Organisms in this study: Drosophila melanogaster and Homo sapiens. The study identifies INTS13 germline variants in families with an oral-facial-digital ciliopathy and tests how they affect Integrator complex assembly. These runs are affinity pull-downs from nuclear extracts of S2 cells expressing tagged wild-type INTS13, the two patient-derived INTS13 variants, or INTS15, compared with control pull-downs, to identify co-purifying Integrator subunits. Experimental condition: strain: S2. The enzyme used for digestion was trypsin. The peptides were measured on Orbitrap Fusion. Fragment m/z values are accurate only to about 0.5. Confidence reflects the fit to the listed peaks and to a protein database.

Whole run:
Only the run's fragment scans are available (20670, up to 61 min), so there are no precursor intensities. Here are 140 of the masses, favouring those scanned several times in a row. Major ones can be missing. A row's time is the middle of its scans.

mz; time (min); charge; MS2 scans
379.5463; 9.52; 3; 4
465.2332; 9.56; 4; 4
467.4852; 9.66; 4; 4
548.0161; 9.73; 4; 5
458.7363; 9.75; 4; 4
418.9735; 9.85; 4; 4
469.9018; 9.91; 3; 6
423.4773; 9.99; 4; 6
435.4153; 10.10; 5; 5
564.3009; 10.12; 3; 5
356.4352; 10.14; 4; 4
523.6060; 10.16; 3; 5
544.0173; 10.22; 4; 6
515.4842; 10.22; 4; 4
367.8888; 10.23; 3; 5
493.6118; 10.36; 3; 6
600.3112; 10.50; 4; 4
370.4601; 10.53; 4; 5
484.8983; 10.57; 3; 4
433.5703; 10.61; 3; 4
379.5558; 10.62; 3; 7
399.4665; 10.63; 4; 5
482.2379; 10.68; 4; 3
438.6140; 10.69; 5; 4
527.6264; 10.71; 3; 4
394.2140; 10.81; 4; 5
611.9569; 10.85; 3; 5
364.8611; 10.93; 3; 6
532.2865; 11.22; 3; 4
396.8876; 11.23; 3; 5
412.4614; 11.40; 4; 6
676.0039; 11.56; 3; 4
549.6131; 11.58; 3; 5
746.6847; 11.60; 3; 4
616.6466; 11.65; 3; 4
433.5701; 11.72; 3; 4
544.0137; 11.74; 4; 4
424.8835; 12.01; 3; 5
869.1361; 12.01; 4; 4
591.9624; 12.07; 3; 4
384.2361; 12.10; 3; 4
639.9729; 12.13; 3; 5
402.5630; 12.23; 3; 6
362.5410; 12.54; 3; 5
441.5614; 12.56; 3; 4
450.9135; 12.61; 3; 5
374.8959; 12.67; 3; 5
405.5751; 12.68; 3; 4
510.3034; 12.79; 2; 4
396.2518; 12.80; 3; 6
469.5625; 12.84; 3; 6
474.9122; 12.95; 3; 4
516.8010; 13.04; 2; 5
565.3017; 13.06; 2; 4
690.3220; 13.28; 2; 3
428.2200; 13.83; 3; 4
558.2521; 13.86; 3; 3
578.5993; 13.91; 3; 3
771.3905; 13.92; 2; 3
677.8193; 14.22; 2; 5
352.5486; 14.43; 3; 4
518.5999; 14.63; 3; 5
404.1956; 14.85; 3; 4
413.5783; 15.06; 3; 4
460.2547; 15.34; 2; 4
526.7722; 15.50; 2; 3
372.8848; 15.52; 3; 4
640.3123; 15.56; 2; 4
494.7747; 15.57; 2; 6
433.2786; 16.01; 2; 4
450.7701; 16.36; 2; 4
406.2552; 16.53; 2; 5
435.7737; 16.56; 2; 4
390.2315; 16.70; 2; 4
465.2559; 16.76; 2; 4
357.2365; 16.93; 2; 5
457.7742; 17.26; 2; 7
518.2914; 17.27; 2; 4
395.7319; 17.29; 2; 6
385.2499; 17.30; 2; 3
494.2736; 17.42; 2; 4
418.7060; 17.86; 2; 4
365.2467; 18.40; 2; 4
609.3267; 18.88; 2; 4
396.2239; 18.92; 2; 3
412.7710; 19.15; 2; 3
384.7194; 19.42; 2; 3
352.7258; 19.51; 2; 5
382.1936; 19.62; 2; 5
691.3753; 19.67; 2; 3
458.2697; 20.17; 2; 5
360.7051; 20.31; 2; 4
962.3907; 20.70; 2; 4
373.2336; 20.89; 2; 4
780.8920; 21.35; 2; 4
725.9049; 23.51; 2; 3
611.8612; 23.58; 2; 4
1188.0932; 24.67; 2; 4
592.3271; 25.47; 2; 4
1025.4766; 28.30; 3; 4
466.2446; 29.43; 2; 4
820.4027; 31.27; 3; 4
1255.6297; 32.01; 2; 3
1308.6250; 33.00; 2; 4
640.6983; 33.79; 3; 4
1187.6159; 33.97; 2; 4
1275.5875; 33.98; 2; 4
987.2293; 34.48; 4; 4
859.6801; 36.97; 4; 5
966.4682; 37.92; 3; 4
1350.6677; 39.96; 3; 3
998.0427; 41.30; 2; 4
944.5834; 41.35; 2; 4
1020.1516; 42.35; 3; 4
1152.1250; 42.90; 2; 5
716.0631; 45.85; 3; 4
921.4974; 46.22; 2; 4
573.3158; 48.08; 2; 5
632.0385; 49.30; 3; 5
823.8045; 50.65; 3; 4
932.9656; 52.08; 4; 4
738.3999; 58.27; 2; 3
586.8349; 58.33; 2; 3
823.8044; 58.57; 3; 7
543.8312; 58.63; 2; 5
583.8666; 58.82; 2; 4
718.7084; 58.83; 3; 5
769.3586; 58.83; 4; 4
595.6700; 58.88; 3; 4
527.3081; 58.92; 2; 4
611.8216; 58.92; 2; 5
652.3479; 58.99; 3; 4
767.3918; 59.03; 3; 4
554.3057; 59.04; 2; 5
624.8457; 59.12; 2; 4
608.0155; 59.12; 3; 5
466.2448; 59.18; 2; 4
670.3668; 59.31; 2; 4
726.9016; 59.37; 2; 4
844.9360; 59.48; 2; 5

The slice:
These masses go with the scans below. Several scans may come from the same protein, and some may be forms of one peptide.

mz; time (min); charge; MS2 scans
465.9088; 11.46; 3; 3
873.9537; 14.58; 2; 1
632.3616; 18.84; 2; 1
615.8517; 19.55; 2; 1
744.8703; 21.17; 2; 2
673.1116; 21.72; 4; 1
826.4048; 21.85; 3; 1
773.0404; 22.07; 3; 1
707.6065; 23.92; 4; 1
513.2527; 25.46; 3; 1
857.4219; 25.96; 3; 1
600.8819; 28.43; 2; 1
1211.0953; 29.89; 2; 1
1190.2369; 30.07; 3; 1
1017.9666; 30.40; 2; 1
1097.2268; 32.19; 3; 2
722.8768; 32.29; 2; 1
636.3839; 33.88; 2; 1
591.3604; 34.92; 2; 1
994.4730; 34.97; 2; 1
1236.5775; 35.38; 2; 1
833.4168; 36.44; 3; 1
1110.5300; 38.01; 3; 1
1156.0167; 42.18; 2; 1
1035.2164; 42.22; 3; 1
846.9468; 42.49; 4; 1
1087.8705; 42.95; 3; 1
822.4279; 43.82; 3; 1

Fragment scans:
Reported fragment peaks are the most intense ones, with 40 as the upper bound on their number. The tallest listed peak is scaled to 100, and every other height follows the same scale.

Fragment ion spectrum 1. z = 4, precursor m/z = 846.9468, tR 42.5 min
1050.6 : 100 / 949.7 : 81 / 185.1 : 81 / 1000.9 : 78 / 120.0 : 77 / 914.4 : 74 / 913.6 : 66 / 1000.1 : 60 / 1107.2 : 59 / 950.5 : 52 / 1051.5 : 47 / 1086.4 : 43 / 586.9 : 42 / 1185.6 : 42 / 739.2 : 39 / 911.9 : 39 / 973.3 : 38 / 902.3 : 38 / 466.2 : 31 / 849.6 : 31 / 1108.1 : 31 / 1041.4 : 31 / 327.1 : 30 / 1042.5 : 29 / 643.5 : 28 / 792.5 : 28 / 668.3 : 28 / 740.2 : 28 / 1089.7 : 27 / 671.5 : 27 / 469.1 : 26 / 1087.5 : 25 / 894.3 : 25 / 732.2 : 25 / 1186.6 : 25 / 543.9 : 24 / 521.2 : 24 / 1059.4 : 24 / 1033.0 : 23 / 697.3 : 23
Best candidate: VINQLEQSFLLTTAENELGVVIAYASDYRK (99%)
What each peak is: 120.0 = imm F, 185.1 = a2, 327.1 = b3, 466.2 = y3, 543.9 = y9(2+), 643.5 = b11(2+), 668.3 = y5, 671.5 = y12(2+), 697.3 = b6, 739.2 = y6, 792.5 = y14(2+), 849.6 = y15(2+), 894.3 = b8-H2O, 902.3 = y7, 914.4 = y16(2+), 949.7 = y17(2+), 973.3 = y8, 1000.1 = y18(2+), 1041.4 = b9-H2O or y19-H2O(2+), 1050.6 = y19(2+), 1059.4 = b9, 1086.4 = y9, 1087.5 = y9+i, 1107.2 = y20(2+), 1185.6 = y10, 1186.6 = y10+i

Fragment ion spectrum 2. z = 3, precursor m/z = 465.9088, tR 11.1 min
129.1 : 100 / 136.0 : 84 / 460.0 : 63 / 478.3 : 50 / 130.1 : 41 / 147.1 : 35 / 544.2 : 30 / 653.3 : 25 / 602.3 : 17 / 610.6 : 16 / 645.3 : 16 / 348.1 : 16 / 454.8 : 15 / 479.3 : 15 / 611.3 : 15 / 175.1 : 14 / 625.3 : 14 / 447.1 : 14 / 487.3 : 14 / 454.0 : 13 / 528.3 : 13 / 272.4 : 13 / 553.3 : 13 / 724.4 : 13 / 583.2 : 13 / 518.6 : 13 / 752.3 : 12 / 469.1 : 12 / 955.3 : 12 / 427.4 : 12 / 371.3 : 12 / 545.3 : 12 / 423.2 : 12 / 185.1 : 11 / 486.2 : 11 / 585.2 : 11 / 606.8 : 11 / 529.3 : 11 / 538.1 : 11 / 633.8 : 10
Best candidate: ETEKDRVDIYK (99%)
What each peak is: 129.1 = y1-H2O, 136.0 = imm Y, 147.1 = y1, 371.3 = b6-H2O(2+), 423.2 = y3, 454.8 = y7(2+), 460.0 = parent-H2O(3+), 478.3 = b8-H2O(2+), 487.3 = b8(2+), 538.1 = y4, 544.2 = b9(2+), 583.2 = y9(2+), 633.8 = y10(2+)

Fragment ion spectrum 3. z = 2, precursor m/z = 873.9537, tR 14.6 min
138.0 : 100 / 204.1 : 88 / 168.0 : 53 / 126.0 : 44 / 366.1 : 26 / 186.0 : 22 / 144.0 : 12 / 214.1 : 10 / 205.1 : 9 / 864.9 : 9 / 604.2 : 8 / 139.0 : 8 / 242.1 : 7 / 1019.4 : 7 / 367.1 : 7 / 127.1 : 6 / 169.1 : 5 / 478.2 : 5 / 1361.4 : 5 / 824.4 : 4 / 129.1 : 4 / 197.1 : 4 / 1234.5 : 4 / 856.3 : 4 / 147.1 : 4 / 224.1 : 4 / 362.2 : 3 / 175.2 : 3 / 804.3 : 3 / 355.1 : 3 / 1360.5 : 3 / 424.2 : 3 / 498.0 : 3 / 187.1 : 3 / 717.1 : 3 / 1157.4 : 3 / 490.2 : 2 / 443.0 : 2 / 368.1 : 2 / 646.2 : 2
Best candidate: QILSASQSQSINQSQK (90%)
What each peak is: 129.1 = y1-H2O, 147.1 = y1, 214.1 = a2, 224.1 = b2-H2O, 242.1 = b2, 355.1 = b3, 362.2 = y3, 424.2 = b4-H2O, 490.2 = y4, 604.2 = y5, 804.3 = y7, 864.9 = parent-H2O(2+), 1019.4 = y9, 1234.5 = y11

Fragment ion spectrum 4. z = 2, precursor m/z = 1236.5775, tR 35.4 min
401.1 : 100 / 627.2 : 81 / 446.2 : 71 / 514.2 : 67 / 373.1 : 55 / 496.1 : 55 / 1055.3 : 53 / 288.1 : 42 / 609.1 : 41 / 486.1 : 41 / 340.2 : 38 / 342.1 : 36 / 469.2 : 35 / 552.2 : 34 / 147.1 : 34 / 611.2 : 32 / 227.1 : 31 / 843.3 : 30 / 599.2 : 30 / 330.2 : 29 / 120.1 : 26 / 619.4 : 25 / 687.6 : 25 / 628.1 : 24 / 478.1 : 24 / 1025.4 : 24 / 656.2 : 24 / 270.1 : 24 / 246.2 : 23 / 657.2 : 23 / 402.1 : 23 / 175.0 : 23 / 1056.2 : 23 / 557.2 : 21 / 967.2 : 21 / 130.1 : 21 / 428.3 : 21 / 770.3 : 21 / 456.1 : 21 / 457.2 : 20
Best candidate: ATDLLLMGEEASESDDYWSIVK (90%)
What each peak is: 130.1 = y1-NH3, 147.1 = y1, 246.2 = y2, 270.1 = b3-H2O, 288.1 = b3, 373.1 = a4, 401.1 = b4, 402.1 = b4+i, 428.3 = y4-H2O, 446.2 = y4, 496.1 = b5-H2O, 514.2 = b5, 599.2 = a6, 627.2 = b6, 628.1 = b6+i, 1025.4 = y8, 1055.3 = b10-H2O, 1056.2 = b10-H2O+i

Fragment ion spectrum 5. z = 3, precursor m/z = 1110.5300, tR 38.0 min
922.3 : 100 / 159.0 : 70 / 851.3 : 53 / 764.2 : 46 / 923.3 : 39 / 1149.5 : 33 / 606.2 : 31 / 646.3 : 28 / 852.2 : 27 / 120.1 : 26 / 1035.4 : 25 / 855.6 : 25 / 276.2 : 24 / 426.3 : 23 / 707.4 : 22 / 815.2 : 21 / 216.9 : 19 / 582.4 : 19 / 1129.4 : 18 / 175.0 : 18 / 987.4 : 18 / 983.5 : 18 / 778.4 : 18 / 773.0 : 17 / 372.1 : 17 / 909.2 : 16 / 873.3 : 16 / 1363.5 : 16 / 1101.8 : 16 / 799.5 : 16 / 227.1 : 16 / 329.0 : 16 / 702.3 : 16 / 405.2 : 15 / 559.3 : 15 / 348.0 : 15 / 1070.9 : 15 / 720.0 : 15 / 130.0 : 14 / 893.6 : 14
Best candidate: FLQNTNNSMLQFEAAWALTNIASGTSDQTR (90%)
What each peak is: 120.1 = imm F, 159.0 = imm W, 175.0 = y1, 276.2 = y2, 372.1 = b3-NH3, 426.3 = y8(2+), 582.4 = b10(2+), 606.2 = y5, 646.3 = b11(2+), 707.4 = y6, 720.0 = b12(2+), 764.2 = y7, 815.2 = b7-NH3, 851.3 = y8, 852.2 = y8+i, 855.6 = b15(2+), 922.3 = y9, 923.3 = y9+i, 1035.4 = y10, 1149.5 = y11, 1363.5 = y13 or y25(2+)

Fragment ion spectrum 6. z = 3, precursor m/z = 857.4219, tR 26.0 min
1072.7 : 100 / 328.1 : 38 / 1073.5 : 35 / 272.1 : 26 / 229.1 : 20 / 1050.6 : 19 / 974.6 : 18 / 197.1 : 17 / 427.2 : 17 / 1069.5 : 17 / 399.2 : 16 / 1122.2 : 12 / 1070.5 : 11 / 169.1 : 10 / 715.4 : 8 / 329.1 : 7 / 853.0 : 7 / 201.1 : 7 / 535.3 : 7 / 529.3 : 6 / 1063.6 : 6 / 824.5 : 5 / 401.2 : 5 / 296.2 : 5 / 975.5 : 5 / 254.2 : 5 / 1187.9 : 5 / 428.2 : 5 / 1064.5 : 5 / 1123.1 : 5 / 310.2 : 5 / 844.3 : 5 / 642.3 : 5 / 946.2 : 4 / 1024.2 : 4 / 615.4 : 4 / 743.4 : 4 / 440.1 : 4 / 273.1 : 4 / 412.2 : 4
Best candidate: VPMVPVGWSEMQC[Carbamidomethyl]PQTTIKEPR (99%)
What each peak is: 169.1 = a2, 197.1 = b2, 201.1 = y3(2+), 254.2 = y2-H2O, 272.1 = y2, 310.2 = b3-H2O, 328.1 = b3, 399.2 = a4, 401.2 = y3, 427.2 = b4, 428.2 = b4+i, 529.3 = y4, 535.3 = y9(2+), 615.4 = y10(2+), 642.3 = y5, 743.4 = y6, 853.0 = y14(2+), 946.2 = y15(2+), 974.6 = y16(2+), 1024.2 = y17(2+), 1063.6 = y18-H2O(2+), 1069.5 = y9, 1070.5 = y9+i, 1072.7 = y18(2+), 1122.2 = y19(2+)

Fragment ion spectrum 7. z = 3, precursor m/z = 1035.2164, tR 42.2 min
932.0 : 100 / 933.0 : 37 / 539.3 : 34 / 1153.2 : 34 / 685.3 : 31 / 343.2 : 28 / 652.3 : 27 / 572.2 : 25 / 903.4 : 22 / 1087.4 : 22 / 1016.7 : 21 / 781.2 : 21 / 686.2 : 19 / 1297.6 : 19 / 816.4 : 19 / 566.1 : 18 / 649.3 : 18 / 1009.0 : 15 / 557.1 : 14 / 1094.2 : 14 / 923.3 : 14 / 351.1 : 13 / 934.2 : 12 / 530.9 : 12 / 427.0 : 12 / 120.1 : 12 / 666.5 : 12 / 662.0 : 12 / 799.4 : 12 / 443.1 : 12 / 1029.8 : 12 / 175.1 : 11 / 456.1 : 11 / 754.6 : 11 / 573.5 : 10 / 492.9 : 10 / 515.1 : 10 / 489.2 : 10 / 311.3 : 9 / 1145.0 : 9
Best candidate: DINITLEPEESPPGVSQPLALSMLGQVLR (99%)
What each peak is: 175.1 = y1, 343.2 = b3 or y6(2+), 456.1 = b4, 515.1 = y4, 539.3 = b5-H2O, 557.1 = b5, 572.2 = y5, 649.3 = y12(2+), 652.3 = b6-H2O, 685.3 = y6, 781.2 = b7-H2O, 799.4 = b7 or y7-NH3, 816.4 = y7, 903.4 = y8, 932.0 = y18(2+), 1009.0 = b19(2+), 1016.7 = y9, 1087.4 = y10, 1153.2 = y22(2+), 1297.6 = y12

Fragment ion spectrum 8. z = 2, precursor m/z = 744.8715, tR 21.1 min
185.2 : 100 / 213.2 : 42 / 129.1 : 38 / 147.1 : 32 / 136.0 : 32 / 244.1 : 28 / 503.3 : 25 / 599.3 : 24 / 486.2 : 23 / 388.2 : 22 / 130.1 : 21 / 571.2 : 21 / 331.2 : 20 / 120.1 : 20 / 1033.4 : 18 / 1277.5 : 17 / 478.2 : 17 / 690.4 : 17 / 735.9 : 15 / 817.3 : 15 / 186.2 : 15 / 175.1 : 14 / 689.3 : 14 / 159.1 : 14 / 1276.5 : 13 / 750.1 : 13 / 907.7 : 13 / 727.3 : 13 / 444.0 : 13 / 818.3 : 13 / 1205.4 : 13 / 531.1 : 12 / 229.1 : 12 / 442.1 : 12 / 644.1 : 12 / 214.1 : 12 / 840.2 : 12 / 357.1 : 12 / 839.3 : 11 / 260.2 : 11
Best candidate: LVAGDSEQWDAGIK (99%)
What each peak is: 129.1 = y1-H2O, 147.1 = y1, 159.1 = imm W, 185.2 = a2, 213.2 = b2, 260.2 = y2, 388.2 = y4, 486.2 = y5-NH3, 503.3 = y5, 689.3 = y6, 735.9 = parent-H2O(2+), 817.3 = y7, 1033.4 = y9, 1205.4 = y11, 1276.5 = y12

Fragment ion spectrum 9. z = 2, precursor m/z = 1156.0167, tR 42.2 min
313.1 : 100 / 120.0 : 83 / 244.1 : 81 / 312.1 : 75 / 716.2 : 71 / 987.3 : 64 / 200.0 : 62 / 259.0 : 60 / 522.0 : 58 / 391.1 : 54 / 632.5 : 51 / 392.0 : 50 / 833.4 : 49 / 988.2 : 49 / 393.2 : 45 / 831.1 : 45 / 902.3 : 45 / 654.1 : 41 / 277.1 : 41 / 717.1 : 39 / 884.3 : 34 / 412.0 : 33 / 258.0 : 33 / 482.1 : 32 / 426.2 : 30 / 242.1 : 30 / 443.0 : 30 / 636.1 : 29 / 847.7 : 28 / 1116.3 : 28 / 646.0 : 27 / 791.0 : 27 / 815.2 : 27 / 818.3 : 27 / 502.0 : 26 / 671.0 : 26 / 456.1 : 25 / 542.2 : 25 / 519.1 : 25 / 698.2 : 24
Best candidate: [Acetyl]-SFMNPVDMVDEDAADLQFPK (90%)
What each peak is: 120.0 = imm F, 244.1 = y2, 259.0 = b2-H2O, 277.1 = b2, 391.1 = y3, 519.1 = y4, 522.0 = b4, 632.5 = y5, 815.2 = b7-H2O, 818.3 = y7, 833.4 = b7

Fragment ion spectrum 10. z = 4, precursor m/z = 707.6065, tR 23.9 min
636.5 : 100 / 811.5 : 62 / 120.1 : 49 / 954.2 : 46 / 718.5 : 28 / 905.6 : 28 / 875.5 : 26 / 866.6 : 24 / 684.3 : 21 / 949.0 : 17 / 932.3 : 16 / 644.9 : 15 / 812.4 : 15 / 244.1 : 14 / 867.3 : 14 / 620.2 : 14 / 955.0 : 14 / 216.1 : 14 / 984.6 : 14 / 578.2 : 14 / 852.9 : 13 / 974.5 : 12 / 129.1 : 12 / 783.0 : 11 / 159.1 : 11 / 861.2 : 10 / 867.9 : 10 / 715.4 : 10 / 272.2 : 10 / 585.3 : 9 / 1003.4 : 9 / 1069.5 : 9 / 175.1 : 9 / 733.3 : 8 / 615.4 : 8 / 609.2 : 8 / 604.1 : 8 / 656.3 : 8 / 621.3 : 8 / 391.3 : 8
Compared with scan 6, this peptide measures about 257.15 Da heavier. Shared peaks include scan 6's y2, y9, y10(2+) and y16(2+). Moved by the same mass: that scan's b3 to 585.3 (b5 here), b4 to 684.3 (b6 here).
Best candidate: TRVPMVPVGWSEMQC[Carbamidomethyl]PQTTIKEPR (90%)
What each peak is: 159.1 = imm W, 175.1 = y1, 272.2 = y2, 391.3 = b7(2+), 585.3 = b5, 615.4 = y10(2+), 684.3 = b6, 852.9 = y14(2+) or b22(3+), 974.5 = y16(2+), 1069.5 = y9

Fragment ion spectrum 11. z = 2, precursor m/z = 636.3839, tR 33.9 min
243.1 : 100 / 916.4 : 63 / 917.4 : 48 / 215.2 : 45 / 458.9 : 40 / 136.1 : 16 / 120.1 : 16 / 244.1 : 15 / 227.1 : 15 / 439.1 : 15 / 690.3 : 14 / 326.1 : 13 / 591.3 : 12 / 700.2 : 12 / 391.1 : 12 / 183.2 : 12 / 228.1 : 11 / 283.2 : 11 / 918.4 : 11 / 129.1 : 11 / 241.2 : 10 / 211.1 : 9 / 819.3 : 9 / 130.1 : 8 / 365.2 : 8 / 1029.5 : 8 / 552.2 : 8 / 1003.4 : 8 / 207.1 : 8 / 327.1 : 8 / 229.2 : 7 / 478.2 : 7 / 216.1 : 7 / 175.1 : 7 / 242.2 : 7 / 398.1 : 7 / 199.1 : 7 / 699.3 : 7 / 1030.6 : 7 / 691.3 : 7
Best candidate: IEIPEVLLFAK (99%)
What each peak is: 120.1 = imm F, 129.1 = y1-H2O, 215.2 = a2, 243.1 = b2, 365.2 = y3, 458.9 = y8(2+), 478.2 = y4, 591.3 = y5, 690.3 = y6, 691.3 = y6+i, 819.3 = y7, 916.4 = y8, 1029.5 = y9, 1030.6 = y9+i

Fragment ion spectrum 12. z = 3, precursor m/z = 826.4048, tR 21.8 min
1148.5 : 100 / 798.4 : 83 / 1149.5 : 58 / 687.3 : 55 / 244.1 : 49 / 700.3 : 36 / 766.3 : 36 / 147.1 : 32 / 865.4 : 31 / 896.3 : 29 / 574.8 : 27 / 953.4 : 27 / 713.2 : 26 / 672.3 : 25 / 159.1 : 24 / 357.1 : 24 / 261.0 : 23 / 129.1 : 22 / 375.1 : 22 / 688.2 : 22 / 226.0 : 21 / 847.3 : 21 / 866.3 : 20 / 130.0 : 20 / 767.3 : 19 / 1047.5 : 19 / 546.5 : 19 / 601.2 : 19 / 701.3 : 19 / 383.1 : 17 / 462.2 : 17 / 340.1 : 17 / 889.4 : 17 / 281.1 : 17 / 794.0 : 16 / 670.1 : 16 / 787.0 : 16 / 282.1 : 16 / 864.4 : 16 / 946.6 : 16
Best candidate: TRVPM[Oxidation]VPVGWSEM[Oxidation]QC[Carbamidomethyl]PQTTIK (99%)
What each peak is: 129.1 = y1-H2O, 147.1 = y1, 159.1 = imm W, 340.1 = b3-NH3, 357.1 = b3, 462.2 = y4, 601.2 = b5, 672.3 = a6, 687.3 = y6, 688.2 = y6+i, 700.3 = b6, 701.3 = b6+i, 847.3 = y7, 889.4 = y15(2+), 896.3 = b15(2+) or b8, 953.4 = b9

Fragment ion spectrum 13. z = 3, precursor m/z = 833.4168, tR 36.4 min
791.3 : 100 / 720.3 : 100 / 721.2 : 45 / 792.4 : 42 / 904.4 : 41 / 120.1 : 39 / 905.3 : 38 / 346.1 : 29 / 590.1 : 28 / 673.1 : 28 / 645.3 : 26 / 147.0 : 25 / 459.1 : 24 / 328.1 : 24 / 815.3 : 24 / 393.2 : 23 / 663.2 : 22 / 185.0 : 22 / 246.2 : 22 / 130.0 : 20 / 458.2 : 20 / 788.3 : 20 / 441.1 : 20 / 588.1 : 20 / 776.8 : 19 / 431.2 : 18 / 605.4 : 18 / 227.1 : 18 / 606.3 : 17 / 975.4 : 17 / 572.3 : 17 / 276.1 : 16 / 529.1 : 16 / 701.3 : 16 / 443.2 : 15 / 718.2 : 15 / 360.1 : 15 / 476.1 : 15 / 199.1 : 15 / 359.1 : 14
Best candidate: QFTVELDPETFDTAIAGGNVFVK (99%)
What each peak is: 120.1 = imm F, 130.0 = y1-NH3, 147.0 = y1, 246.2 = y2, 276.1 = b2, 359.1 = b3-H2O, 393.2 = y3, 458.2 = b4-H2O, 459.1 = b4-NH3, 476.1 = b4, 588.1 = b5-NH3 or y5-H2O, 605.4 = b5, 645.3 = y6-H2O or b11-H2O(2+), 663.2 = y6, 701.3 = b6-NH3, 718.2 = b6, 720.3 = y7, 721.2 = y7+i, 791.3 = y8, 792.4 = y8+i, 815.3 = b7-H2O, 904.4 = y9, 975.4 = y10

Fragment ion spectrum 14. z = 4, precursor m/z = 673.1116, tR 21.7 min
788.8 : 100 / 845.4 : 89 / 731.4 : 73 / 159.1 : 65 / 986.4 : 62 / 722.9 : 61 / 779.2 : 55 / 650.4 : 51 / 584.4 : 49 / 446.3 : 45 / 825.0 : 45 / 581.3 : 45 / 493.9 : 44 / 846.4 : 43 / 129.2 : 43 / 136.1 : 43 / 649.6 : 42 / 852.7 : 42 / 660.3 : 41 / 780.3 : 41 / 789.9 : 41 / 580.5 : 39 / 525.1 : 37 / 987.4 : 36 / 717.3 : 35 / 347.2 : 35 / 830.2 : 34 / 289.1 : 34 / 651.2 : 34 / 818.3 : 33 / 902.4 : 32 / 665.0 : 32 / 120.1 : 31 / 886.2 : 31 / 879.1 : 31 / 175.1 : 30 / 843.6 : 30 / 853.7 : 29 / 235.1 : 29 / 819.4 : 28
Best candidate: C[Carbamidomethyl]QVVSVHKPGFHLTIPATGDVVTAR (90%)
What each peak is: 120.1 = imm F, 175.1 = y1, 235.1 = b4-H2O(2+), 289.1 = b2, 347.2 = y3, 446.3 = y4, 660.3 = y6, 717.3 = y7, 818.3 = y8, 852.7 = b15(2+), 986.4 = y10, 987.4 = y10+i

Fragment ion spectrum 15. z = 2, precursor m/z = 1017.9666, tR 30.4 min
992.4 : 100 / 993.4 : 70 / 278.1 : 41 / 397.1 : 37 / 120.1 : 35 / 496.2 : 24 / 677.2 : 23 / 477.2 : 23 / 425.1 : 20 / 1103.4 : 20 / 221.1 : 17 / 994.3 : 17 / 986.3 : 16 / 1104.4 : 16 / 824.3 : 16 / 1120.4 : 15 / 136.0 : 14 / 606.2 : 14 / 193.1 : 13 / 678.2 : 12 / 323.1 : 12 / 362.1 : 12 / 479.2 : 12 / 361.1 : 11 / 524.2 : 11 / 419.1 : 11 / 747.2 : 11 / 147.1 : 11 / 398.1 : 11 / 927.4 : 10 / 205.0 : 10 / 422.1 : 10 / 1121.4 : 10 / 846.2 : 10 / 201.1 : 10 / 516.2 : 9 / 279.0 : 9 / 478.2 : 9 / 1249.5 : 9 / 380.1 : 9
Best candidate: GYGFVDFEQPAFAEC[Carbamidomethyl]AVK (99%)
What each peak is: 120.1 = imm F, 136.0 = imm Y, 147.1 = y1, 193.1 = a2, 221.1 = b2, 278.1 = b3, 397.1 = a4, 425.1 = b4, 477.2 = y4, 478.2 = y4+i, 496.2 = a5, 524.2 = b5, 606.2 = y5, 677.2 = y6, 678.2 = y6+i, 824.3 = y7, 992.4 = y9, 993.4 = y9+i, 1103.4 = y10-NH3, 1104.4 = y10-NH3+i, 1120.4 = y10, 1121.4 = y10+i, 1249.5 = y11

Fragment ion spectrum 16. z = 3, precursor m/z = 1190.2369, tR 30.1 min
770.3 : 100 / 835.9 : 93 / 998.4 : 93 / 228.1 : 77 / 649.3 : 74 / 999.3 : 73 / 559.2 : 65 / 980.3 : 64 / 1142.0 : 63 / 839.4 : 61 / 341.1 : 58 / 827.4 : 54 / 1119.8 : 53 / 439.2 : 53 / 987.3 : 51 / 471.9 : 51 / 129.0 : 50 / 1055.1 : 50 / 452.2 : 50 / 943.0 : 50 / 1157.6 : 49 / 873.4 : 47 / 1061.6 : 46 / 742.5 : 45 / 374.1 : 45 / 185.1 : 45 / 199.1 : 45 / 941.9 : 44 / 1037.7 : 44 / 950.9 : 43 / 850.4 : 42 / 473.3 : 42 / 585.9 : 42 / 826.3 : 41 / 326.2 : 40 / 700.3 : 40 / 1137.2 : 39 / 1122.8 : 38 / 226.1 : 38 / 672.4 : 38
Best candidate: INLKPFISVC[Carbamidomethyl]EQQEPDPEFPTTPMPNPEEGK (90%)
What each peak is: 129.0 = y1-H2O, 228.1 = b2, 341.1 = b3, 559.2 = y5, 770.3 = y7, 835.9 = y15(2+), 941.9 = y17(2+), 998.4 = y9, 999.3 = y9+i

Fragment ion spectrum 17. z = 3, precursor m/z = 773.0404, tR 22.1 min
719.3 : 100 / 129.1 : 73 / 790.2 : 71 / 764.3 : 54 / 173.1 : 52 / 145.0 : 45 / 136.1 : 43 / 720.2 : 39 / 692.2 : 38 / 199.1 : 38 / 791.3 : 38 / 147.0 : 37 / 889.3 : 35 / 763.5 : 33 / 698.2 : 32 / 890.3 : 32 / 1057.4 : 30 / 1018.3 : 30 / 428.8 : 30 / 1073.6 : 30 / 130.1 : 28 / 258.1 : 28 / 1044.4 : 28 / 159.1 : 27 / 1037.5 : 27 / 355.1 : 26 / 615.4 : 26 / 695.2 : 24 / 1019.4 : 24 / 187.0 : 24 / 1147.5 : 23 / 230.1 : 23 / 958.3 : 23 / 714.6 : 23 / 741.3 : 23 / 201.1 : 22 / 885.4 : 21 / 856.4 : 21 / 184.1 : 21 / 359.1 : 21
Best candidate: TAGEAGDEKVVIEEVAGEEDAAK (99%)
What each peak is: 129.1 = y1-H2O, 145.0 = a2, 147.0 = y1, 173.1 = b2, 201.1 = y2-NH3, 230.1 = b3, 359.1 = b4, 714.6 = b14(2+), 719.3 = y7, 720.2 = y7+i, 764.3 = b15(2+), 790.2 = y8, 791.3 = y8+i, 889.3 = y9, 958.3 = b10, 1018.3 = y10, 1019.4 = y10+i, 1044.4 = y20(2+), 1057.4 = b11, 1147.5 = y11

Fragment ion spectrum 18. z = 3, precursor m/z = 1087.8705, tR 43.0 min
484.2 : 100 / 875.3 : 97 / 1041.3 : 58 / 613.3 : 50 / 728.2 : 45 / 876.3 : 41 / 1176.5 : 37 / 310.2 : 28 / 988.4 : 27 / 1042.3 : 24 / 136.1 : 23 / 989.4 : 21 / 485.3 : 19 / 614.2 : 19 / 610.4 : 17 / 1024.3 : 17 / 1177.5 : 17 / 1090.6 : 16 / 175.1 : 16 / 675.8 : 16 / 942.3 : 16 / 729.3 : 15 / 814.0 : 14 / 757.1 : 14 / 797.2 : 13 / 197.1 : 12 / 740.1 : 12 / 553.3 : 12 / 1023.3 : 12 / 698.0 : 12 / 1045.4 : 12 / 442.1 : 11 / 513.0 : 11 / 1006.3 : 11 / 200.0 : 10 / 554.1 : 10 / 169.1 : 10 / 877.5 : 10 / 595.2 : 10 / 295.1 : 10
Best candidate: DEPTENAGQVPVLIYMAQESTLFDEPVLR (90%)
What each peak is: 136.1 = imm Y, 175.1 = y1, 484.2 = y4, 485.3 = y4+i, 554.1 = b5-H2O, 595.2 = y5-H2O, 613.3 = y5, 614.2 = y5+i, 675.8 = b13(2+), 728.2 = y6, 729.3 = y6+i, 740.1 = b7-NH3, 757.1 = b7, 797.2 = b8-NH3, 814.0 = b15(2+), 875.3 = y7, 876.3 = y7+i, 942.3 = b9, 988.4 = y8, 989.4 = y8+i, 1023.3 = b10-H2O, 1024.3 = b10-NH3, 1041.3 = b10, 1042.3 = b10+i, 1176.5 = y10, 1177.5 = y10+i

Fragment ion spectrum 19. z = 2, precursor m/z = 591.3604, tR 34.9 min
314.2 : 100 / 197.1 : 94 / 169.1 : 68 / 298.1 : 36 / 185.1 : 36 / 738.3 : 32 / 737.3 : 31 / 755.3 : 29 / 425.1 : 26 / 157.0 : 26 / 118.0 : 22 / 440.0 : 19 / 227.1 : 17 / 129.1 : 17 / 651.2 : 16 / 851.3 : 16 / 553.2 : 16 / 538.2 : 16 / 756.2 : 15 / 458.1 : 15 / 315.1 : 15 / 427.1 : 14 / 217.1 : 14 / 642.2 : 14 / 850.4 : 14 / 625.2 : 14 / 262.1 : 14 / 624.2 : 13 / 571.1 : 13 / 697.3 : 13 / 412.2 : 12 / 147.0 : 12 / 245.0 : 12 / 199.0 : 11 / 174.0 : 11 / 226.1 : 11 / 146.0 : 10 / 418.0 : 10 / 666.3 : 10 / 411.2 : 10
Best candidate: ALIIENTLPVV (99%)
What each peak is: 118.0 = y1, 157.0 = a2, 185.1 = b2, 199.0 = y2-H2O, 217.1 = y2, 298.1 = b3, 314.2 = y3, 411.2 = b4, 427.1 = y4, 642.2 = y6, 737.3 = b7-H2O, 738.3 = b7-NH3, 755.3 = b7, 756.2 = b7+i, 850.4 = b8-H2O, 851.3 = b8-NH3

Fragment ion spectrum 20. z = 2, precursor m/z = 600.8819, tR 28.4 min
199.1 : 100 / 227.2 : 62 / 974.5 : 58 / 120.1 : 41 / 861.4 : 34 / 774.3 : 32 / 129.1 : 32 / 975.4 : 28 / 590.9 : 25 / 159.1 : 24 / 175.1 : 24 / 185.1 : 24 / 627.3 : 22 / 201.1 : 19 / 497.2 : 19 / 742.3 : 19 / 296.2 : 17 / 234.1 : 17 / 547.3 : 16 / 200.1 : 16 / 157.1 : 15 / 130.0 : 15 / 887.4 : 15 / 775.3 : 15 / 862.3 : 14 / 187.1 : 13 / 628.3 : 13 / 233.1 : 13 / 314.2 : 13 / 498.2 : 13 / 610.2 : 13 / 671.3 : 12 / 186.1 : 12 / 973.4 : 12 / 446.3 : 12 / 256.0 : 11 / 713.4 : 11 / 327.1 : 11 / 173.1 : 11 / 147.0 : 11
Best candidate: LLLSNLTVLSK (99%)
What each peak is: 129.1 = y1-H2O, 147.0 = y1, 199.1 = a2, 227.2 = b2, 234.1 = y2, 446.3 = y4, 547.3 = y5, 774.3 = y7, 775.3 = y7+i, 861.4 = y8, 862.3 = y8+i, 974.5 = y9, 975.4 = y9+i

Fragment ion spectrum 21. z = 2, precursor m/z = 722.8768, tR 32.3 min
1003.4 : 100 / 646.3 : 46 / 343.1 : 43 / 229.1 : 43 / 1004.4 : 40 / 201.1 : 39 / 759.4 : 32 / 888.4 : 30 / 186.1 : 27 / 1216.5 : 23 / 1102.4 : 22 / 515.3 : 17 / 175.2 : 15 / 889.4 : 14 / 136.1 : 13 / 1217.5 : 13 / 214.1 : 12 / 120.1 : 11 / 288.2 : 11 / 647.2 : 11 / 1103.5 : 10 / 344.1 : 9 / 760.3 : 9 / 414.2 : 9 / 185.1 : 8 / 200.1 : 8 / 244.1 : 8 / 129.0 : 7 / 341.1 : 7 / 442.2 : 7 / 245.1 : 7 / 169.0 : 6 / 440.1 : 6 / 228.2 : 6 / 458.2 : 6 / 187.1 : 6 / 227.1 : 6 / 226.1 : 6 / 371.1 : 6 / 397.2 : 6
Best candidate: VENVDEIMNLLR (99%)
What each peak is: 175.2 = y1, 201.1 = a2, 229.1 = b2, 288.2 = y2, 343.1 = b3, 414.2 = a4, 442.2 = b4, 515.3 = y4, 646.3 = y5, 647.2 = y5+i, 759.4 = y6, 760.3 = y6+i, 888.4 = y7, 889.4 = y7+i, 1003.4 = y8, 1004.4 = y8+i, 1102.4 = y9, 1103.5 = y9+i, 1216.5 = y10, 1217.5 = y10+i

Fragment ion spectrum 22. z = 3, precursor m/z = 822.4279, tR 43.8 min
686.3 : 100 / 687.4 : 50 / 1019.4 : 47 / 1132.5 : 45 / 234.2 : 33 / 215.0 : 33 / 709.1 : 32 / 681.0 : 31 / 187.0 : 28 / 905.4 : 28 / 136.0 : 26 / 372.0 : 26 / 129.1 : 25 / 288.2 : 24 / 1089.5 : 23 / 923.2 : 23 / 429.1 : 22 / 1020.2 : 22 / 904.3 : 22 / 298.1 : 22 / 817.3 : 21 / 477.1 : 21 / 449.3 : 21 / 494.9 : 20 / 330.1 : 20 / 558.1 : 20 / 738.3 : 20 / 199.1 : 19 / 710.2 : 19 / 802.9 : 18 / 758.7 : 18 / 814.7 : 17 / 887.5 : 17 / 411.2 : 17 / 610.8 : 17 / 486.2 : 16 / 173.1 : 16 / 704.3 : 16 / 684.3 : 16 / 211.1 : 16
Best candidate: ITPDYFWPSLLIDSMPLLESK (90%)
What each peak is: 129.1 = y1-H2O, 136.0 = imm Y, 187.0 = a2, 215.0 = b2, 234.2 = y2, 610.8 = b10(2+), 686.3 = y6, 687.4 = y6+i, 817.3 = y7, 904.3 = y8, 905.4 = b7-H2O, 923.2 = b7, 1019.4 = y9, 1020.2 = y9+i, 1132.5 = y10

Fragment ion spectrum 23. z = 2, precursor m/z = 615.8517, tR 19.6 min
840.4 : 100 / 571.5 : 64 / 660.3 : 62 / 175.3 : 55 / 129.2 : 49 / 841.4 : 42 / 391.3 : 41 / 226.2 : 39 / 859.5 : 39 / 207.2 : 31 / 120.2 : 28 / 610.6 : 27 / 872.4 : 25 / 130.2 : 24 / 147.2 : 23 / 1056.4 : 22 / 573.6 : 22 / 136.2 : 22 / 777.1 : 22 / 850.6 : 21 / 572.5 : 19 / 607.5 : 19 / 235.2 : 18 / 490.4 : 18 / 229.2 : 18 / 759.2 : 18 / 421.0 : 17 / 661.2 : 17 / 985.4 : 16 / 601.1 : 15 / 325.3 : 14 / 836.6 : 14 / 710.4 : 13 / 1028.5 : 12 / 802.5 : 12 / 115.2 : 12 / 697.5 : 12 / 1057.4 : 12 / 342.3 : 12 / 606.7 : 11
Best candidate: SFRPGDVILAR (99%)
What each peak is: 120.2 = imm F, 175.3 = y1, 207.2 = a2, 229.2 = y2-NH3, 235.2 = b2, 342.3 = y3-NH3, 391.3 = b3, 421.0 = y8(2+), 571.5 = y5, 606.7 = parent-H2O(2+), 660.3 = b6, 661.2 = b6+i, 759.2 = b7, 840.4 = y8, 841.4 = y8+i, 872.4 = b8, 985.4 = b9, 1028.5 = a10, 1056.4 = b10, 1057.4 = b10+i

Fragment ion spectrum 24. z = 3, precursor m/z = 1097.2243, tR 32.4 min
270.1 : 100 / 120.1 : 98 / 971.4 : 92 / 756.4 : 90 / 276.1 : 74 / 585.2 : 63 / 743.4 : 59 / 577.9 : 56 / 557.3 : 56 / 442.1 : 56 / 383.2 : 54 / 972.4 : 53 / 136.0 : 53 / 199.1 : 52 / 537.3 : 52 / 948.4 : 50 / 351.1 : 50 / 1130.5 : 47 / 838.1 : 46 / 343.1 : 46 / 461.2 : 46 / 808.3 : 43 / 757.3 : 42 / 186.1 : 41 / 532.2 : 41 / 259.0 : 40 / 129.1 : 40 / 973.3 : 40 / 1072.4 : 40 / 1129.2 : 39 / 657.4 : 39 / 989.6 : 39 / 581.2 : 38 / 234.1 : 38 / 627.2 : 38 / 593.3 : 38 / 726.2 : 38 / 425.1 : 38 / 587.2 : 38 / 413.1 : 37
Best candidate: FQQGVANLAAVC[Carbamidomethyl]LSVGYPTIASAPHSIAN[Deamidated]GFK (85%)
What each peak is: 120.1 = imm F, 129.1 = y1-H2O, 136.0 = imm Y, 276.1 = b2, 351.1 = y3, 461.2 = b4, 537.3 = y5, 657.4 = y13(2+), 808.3 = b16(2+), 838.1 = y16(2+), 971.4 = y9, 972.4 = y9+i

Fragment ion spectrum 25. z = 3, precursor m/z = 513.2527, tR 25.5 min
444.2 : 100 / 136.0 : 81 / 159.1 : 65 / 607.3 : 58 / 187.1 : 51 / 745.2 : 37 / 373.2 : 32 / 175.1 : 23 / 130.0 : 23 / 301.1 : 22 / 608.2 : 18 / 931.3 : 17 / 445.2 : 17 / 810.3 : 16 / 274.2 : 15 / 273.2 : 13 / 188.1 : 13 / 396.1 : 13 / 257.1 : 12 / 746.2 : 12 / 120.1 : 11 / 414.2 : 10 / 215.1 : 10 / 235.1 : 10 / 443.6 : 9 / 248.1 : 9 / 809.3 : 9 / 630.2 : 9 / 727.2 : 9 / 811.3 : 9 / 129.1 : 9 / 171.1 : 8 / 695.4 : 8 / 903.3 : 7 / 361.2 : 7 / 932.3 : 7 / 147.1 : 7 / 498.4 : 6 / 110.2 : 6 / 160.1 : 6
Best candidate: HYLTDDWYAVVR (99%)
What each peak is: 136.0 = imm Y, 159.1 = imm W, 175.1 = y1, 187.1 = y3(2+), 257.1 = y2-NH3, 273.2 = a2, 274.2 = y2, 301.1 = b2, 373.2 = y3, 396.1 = b3-H2O, 414.2 = b3, 444.2 = y4, 445.2 = y4+i, 607.3 = y5, 608.2 = y5+i, 630.2 = b5, 727.2 = b6-H2O, 745.2 = b6, 746.2 = b6+i, 931.3 = b7, 932.3 = b7+i

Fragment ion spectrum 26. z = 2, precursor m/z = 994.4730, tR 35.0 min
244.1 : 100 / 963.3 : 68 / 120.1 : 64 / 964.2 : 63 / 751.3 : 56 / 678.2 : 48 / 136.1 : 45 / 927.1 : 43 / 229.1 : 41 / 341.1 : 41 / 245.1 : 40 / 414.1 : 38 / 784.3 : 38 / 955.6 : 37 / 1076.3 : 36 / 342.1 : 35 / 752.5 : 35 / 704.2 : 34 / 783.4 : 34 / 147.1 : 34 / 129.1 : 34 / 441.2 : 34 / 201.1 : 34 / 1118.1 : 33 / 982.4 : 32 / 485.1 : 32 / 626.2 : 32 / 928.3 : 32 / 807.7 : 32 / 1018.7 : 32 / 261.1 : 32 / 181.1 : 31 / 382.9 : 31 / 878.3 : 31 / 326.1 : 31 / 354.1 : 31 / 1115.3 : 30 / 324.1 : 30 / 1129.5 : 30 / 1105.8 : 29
Best candidate: no confident match

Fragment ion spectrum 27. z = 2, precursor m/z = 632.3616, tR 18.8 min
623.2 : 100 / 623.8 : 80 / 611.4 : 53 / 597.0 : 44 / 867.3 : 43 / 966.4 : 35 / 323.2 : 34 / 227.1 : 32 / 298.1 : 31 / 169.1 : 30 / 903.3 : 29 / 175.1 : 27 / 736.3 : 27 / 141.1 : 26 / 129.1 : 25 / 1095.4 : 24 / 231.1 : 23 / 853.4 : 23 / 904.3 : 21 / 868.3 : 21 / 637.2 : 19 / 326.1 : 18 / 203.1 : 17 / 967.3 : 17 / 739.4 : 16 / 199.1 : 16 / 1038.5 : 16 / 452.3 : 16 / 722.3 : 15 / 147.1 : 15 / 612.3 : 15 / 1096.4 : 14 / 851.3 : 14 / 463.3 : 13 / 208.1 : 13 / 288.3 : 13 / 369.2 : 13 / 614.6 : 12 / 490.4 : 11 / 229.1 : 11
Best candidate: QPNANQPLLLR (99%)
What each peak is: 175.1 = y1, 208.1 = b2-H2O, 288.3 = y2, 323.2 = b3-NH3, 611.4 = y5, 612.3 = y5+i, 623.2 = parent-H2O(2+), 722.3 = y6-NH3 or a7, 739.4 = y6, 853.4 = y7, 1038.5 = y9

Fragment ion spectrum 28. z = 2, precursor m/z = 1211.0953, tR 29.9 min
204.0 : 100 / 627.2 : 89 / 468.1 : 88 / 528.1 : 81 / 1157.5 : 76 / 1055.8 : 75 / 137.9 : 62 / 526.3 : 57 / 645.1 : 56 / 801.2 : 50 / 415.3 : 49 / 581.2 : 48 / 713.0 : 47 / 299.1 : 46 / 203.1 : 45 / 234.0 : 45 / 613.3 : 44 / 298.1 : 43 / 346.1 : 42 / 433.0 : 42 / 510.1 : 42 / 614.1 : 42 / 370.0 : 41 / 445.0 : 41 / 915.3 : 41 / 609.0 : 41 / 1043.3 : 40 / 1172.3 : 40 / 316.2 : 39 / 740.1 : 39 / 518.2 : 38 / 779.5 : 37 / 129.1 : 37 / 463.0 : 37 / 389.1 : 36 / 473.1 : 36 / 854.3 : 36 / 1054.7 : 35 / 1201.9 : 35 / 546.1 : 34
Best candidate: TEDSIVLGIGTYEQNGYIYASK (99%)
What each peak is: 129.1 = y1-H2O, 203.1 = a2, 234.0 = y2, 346.1 = b3, 433.0 = b4, 468.1 = y4, 518.2 = a5, 528.1 = b5-H2O, 546.1 = b5, 581.2 = y5, 627.2 = b6-H2O, 645.1 = b6, 801.2 = y7, 915.3 = y8, 1043.3 = y9, 1172.3 = y10, 1201.9 = parent-H2O(2+)

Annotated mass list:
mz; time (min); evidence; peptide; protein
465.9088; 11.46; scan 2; ETEKDRVDIYK; Csl4
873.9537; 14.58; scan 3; QILSASQSQSINQSQK; upSET
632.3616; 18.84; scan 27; QPNANQPLLLR; MED18
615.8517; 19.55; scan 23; SFRPGDVILAR; Csl4
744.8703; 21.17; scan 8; LVAGDSEQWDAGIK; Nup75
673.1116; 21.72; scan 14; C[Carbamidomethyl]QVVSVHKPGFHLTIPATGDVVTAR; Csl4
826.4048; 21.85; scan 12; TRVPM[Oxidation]VPVGWSEM[Oxidation]QC[Carbamidomethyl]PQTTIK; Csl4
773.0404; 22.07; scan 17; TAGEAGDEKVVIEEVAGEEDAAK; prtp
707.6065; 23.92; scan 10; TRVPMVPVGWSEMQC[Carbamidomethyl]PQTTIKEPR; Csl4
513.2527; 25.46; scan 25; HYLTDDWYAVVR; MRG15
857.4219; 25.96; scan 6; VPMVPVGWSEMQC[Carbamidomethyl]PQTTIKEPR; Csl4
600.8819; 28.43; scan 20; LLLSNLTVLSK; upSET
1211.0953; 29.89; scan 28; TEDSIVLGIGTYEQNGYIYASK; Csl4
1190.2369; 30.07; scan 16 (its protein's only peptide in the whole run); INLKPFISVC[Carbamidomethyl]EQQEPDPEFPTTPMPNPEEGK; Pgm2a (rests on one peptide)
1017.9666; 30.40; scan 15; GYGFVDFEQPAFAEC[Carbamidomethyl]AVK; shep
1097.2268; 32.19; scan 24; FQQGVANLAAVC[Carbamidomethyl]LSVGYPTIASAPHSIAN[Deamidated]GFK; RpLP0
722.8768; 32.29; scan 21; VENVDEIMNLLR; Nup75
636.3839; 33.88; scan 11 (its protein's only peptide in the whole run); IEIPEVLLFAK; C3G (rests on one peptide)
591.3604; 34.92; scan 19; ALIIENTLPVV; Nup75
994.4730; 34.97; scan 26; not assigned; -
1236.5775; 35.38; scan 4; ATDLLLMGEEASESDDYWSIVK; Nup75
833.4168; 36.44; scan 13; QFTVELDPETFDTAIAGGNVFVK; prtp
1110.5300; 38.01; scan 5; FLQNTNNSMLQFEAAWALTNIASGTSDQTR; Pen
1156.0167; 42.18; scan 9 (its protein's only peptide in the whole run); [Acetyl]-SFMNPVDMVDEDAADLQFPK; Ada2a (or a close relative) (rests on one peptide)
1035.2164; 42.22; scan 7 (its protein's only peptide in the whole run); DINITLEPEESPPGVSQPLALSMLGQVLR; D12 (rests on one peptide)
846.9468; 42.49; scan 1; VINQLEQSFLLTTAENELGVVIAYASDYRK; Csl4
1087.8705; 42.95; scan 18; DEPTENAGQVPVLIYMAQESTLFDEPVLR; Nup75
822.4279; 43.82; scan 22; ITPDYFWPSLLIDSMPLLESK; Nup75

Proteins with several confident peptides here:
- Scans 1, 2, 6, 10, 12, 14, 23 and 28: 8 peptides of Csl4 (Csl4, Q9VKJ4). These scans cover residues 20-41, 54-78 and 114-189 of its 204 residues.
- Scans 3 and 20: 2 peptides of UpSET, isoform A (upSET, Q9VUB5). These scans cover residues 68-83 and 142-152 of its 3146 residues.
- Scans 4, 8, 18, 19, 21 and 22: 6 peptides of Nuclear pore complex protein Nup75 (Nup75, A1YK02). These scans cover residues 47-75, 184-205, 285-298, 572-592, 637-648 and 658-668 of its 668 residues.
- Scans 13 and 17: 2 peptides of Thioredoxin domain-containing protein 5 homolog (prtp, Q9VYV3). These scans cover residues 37-59 and 278-300 of its 416 residues.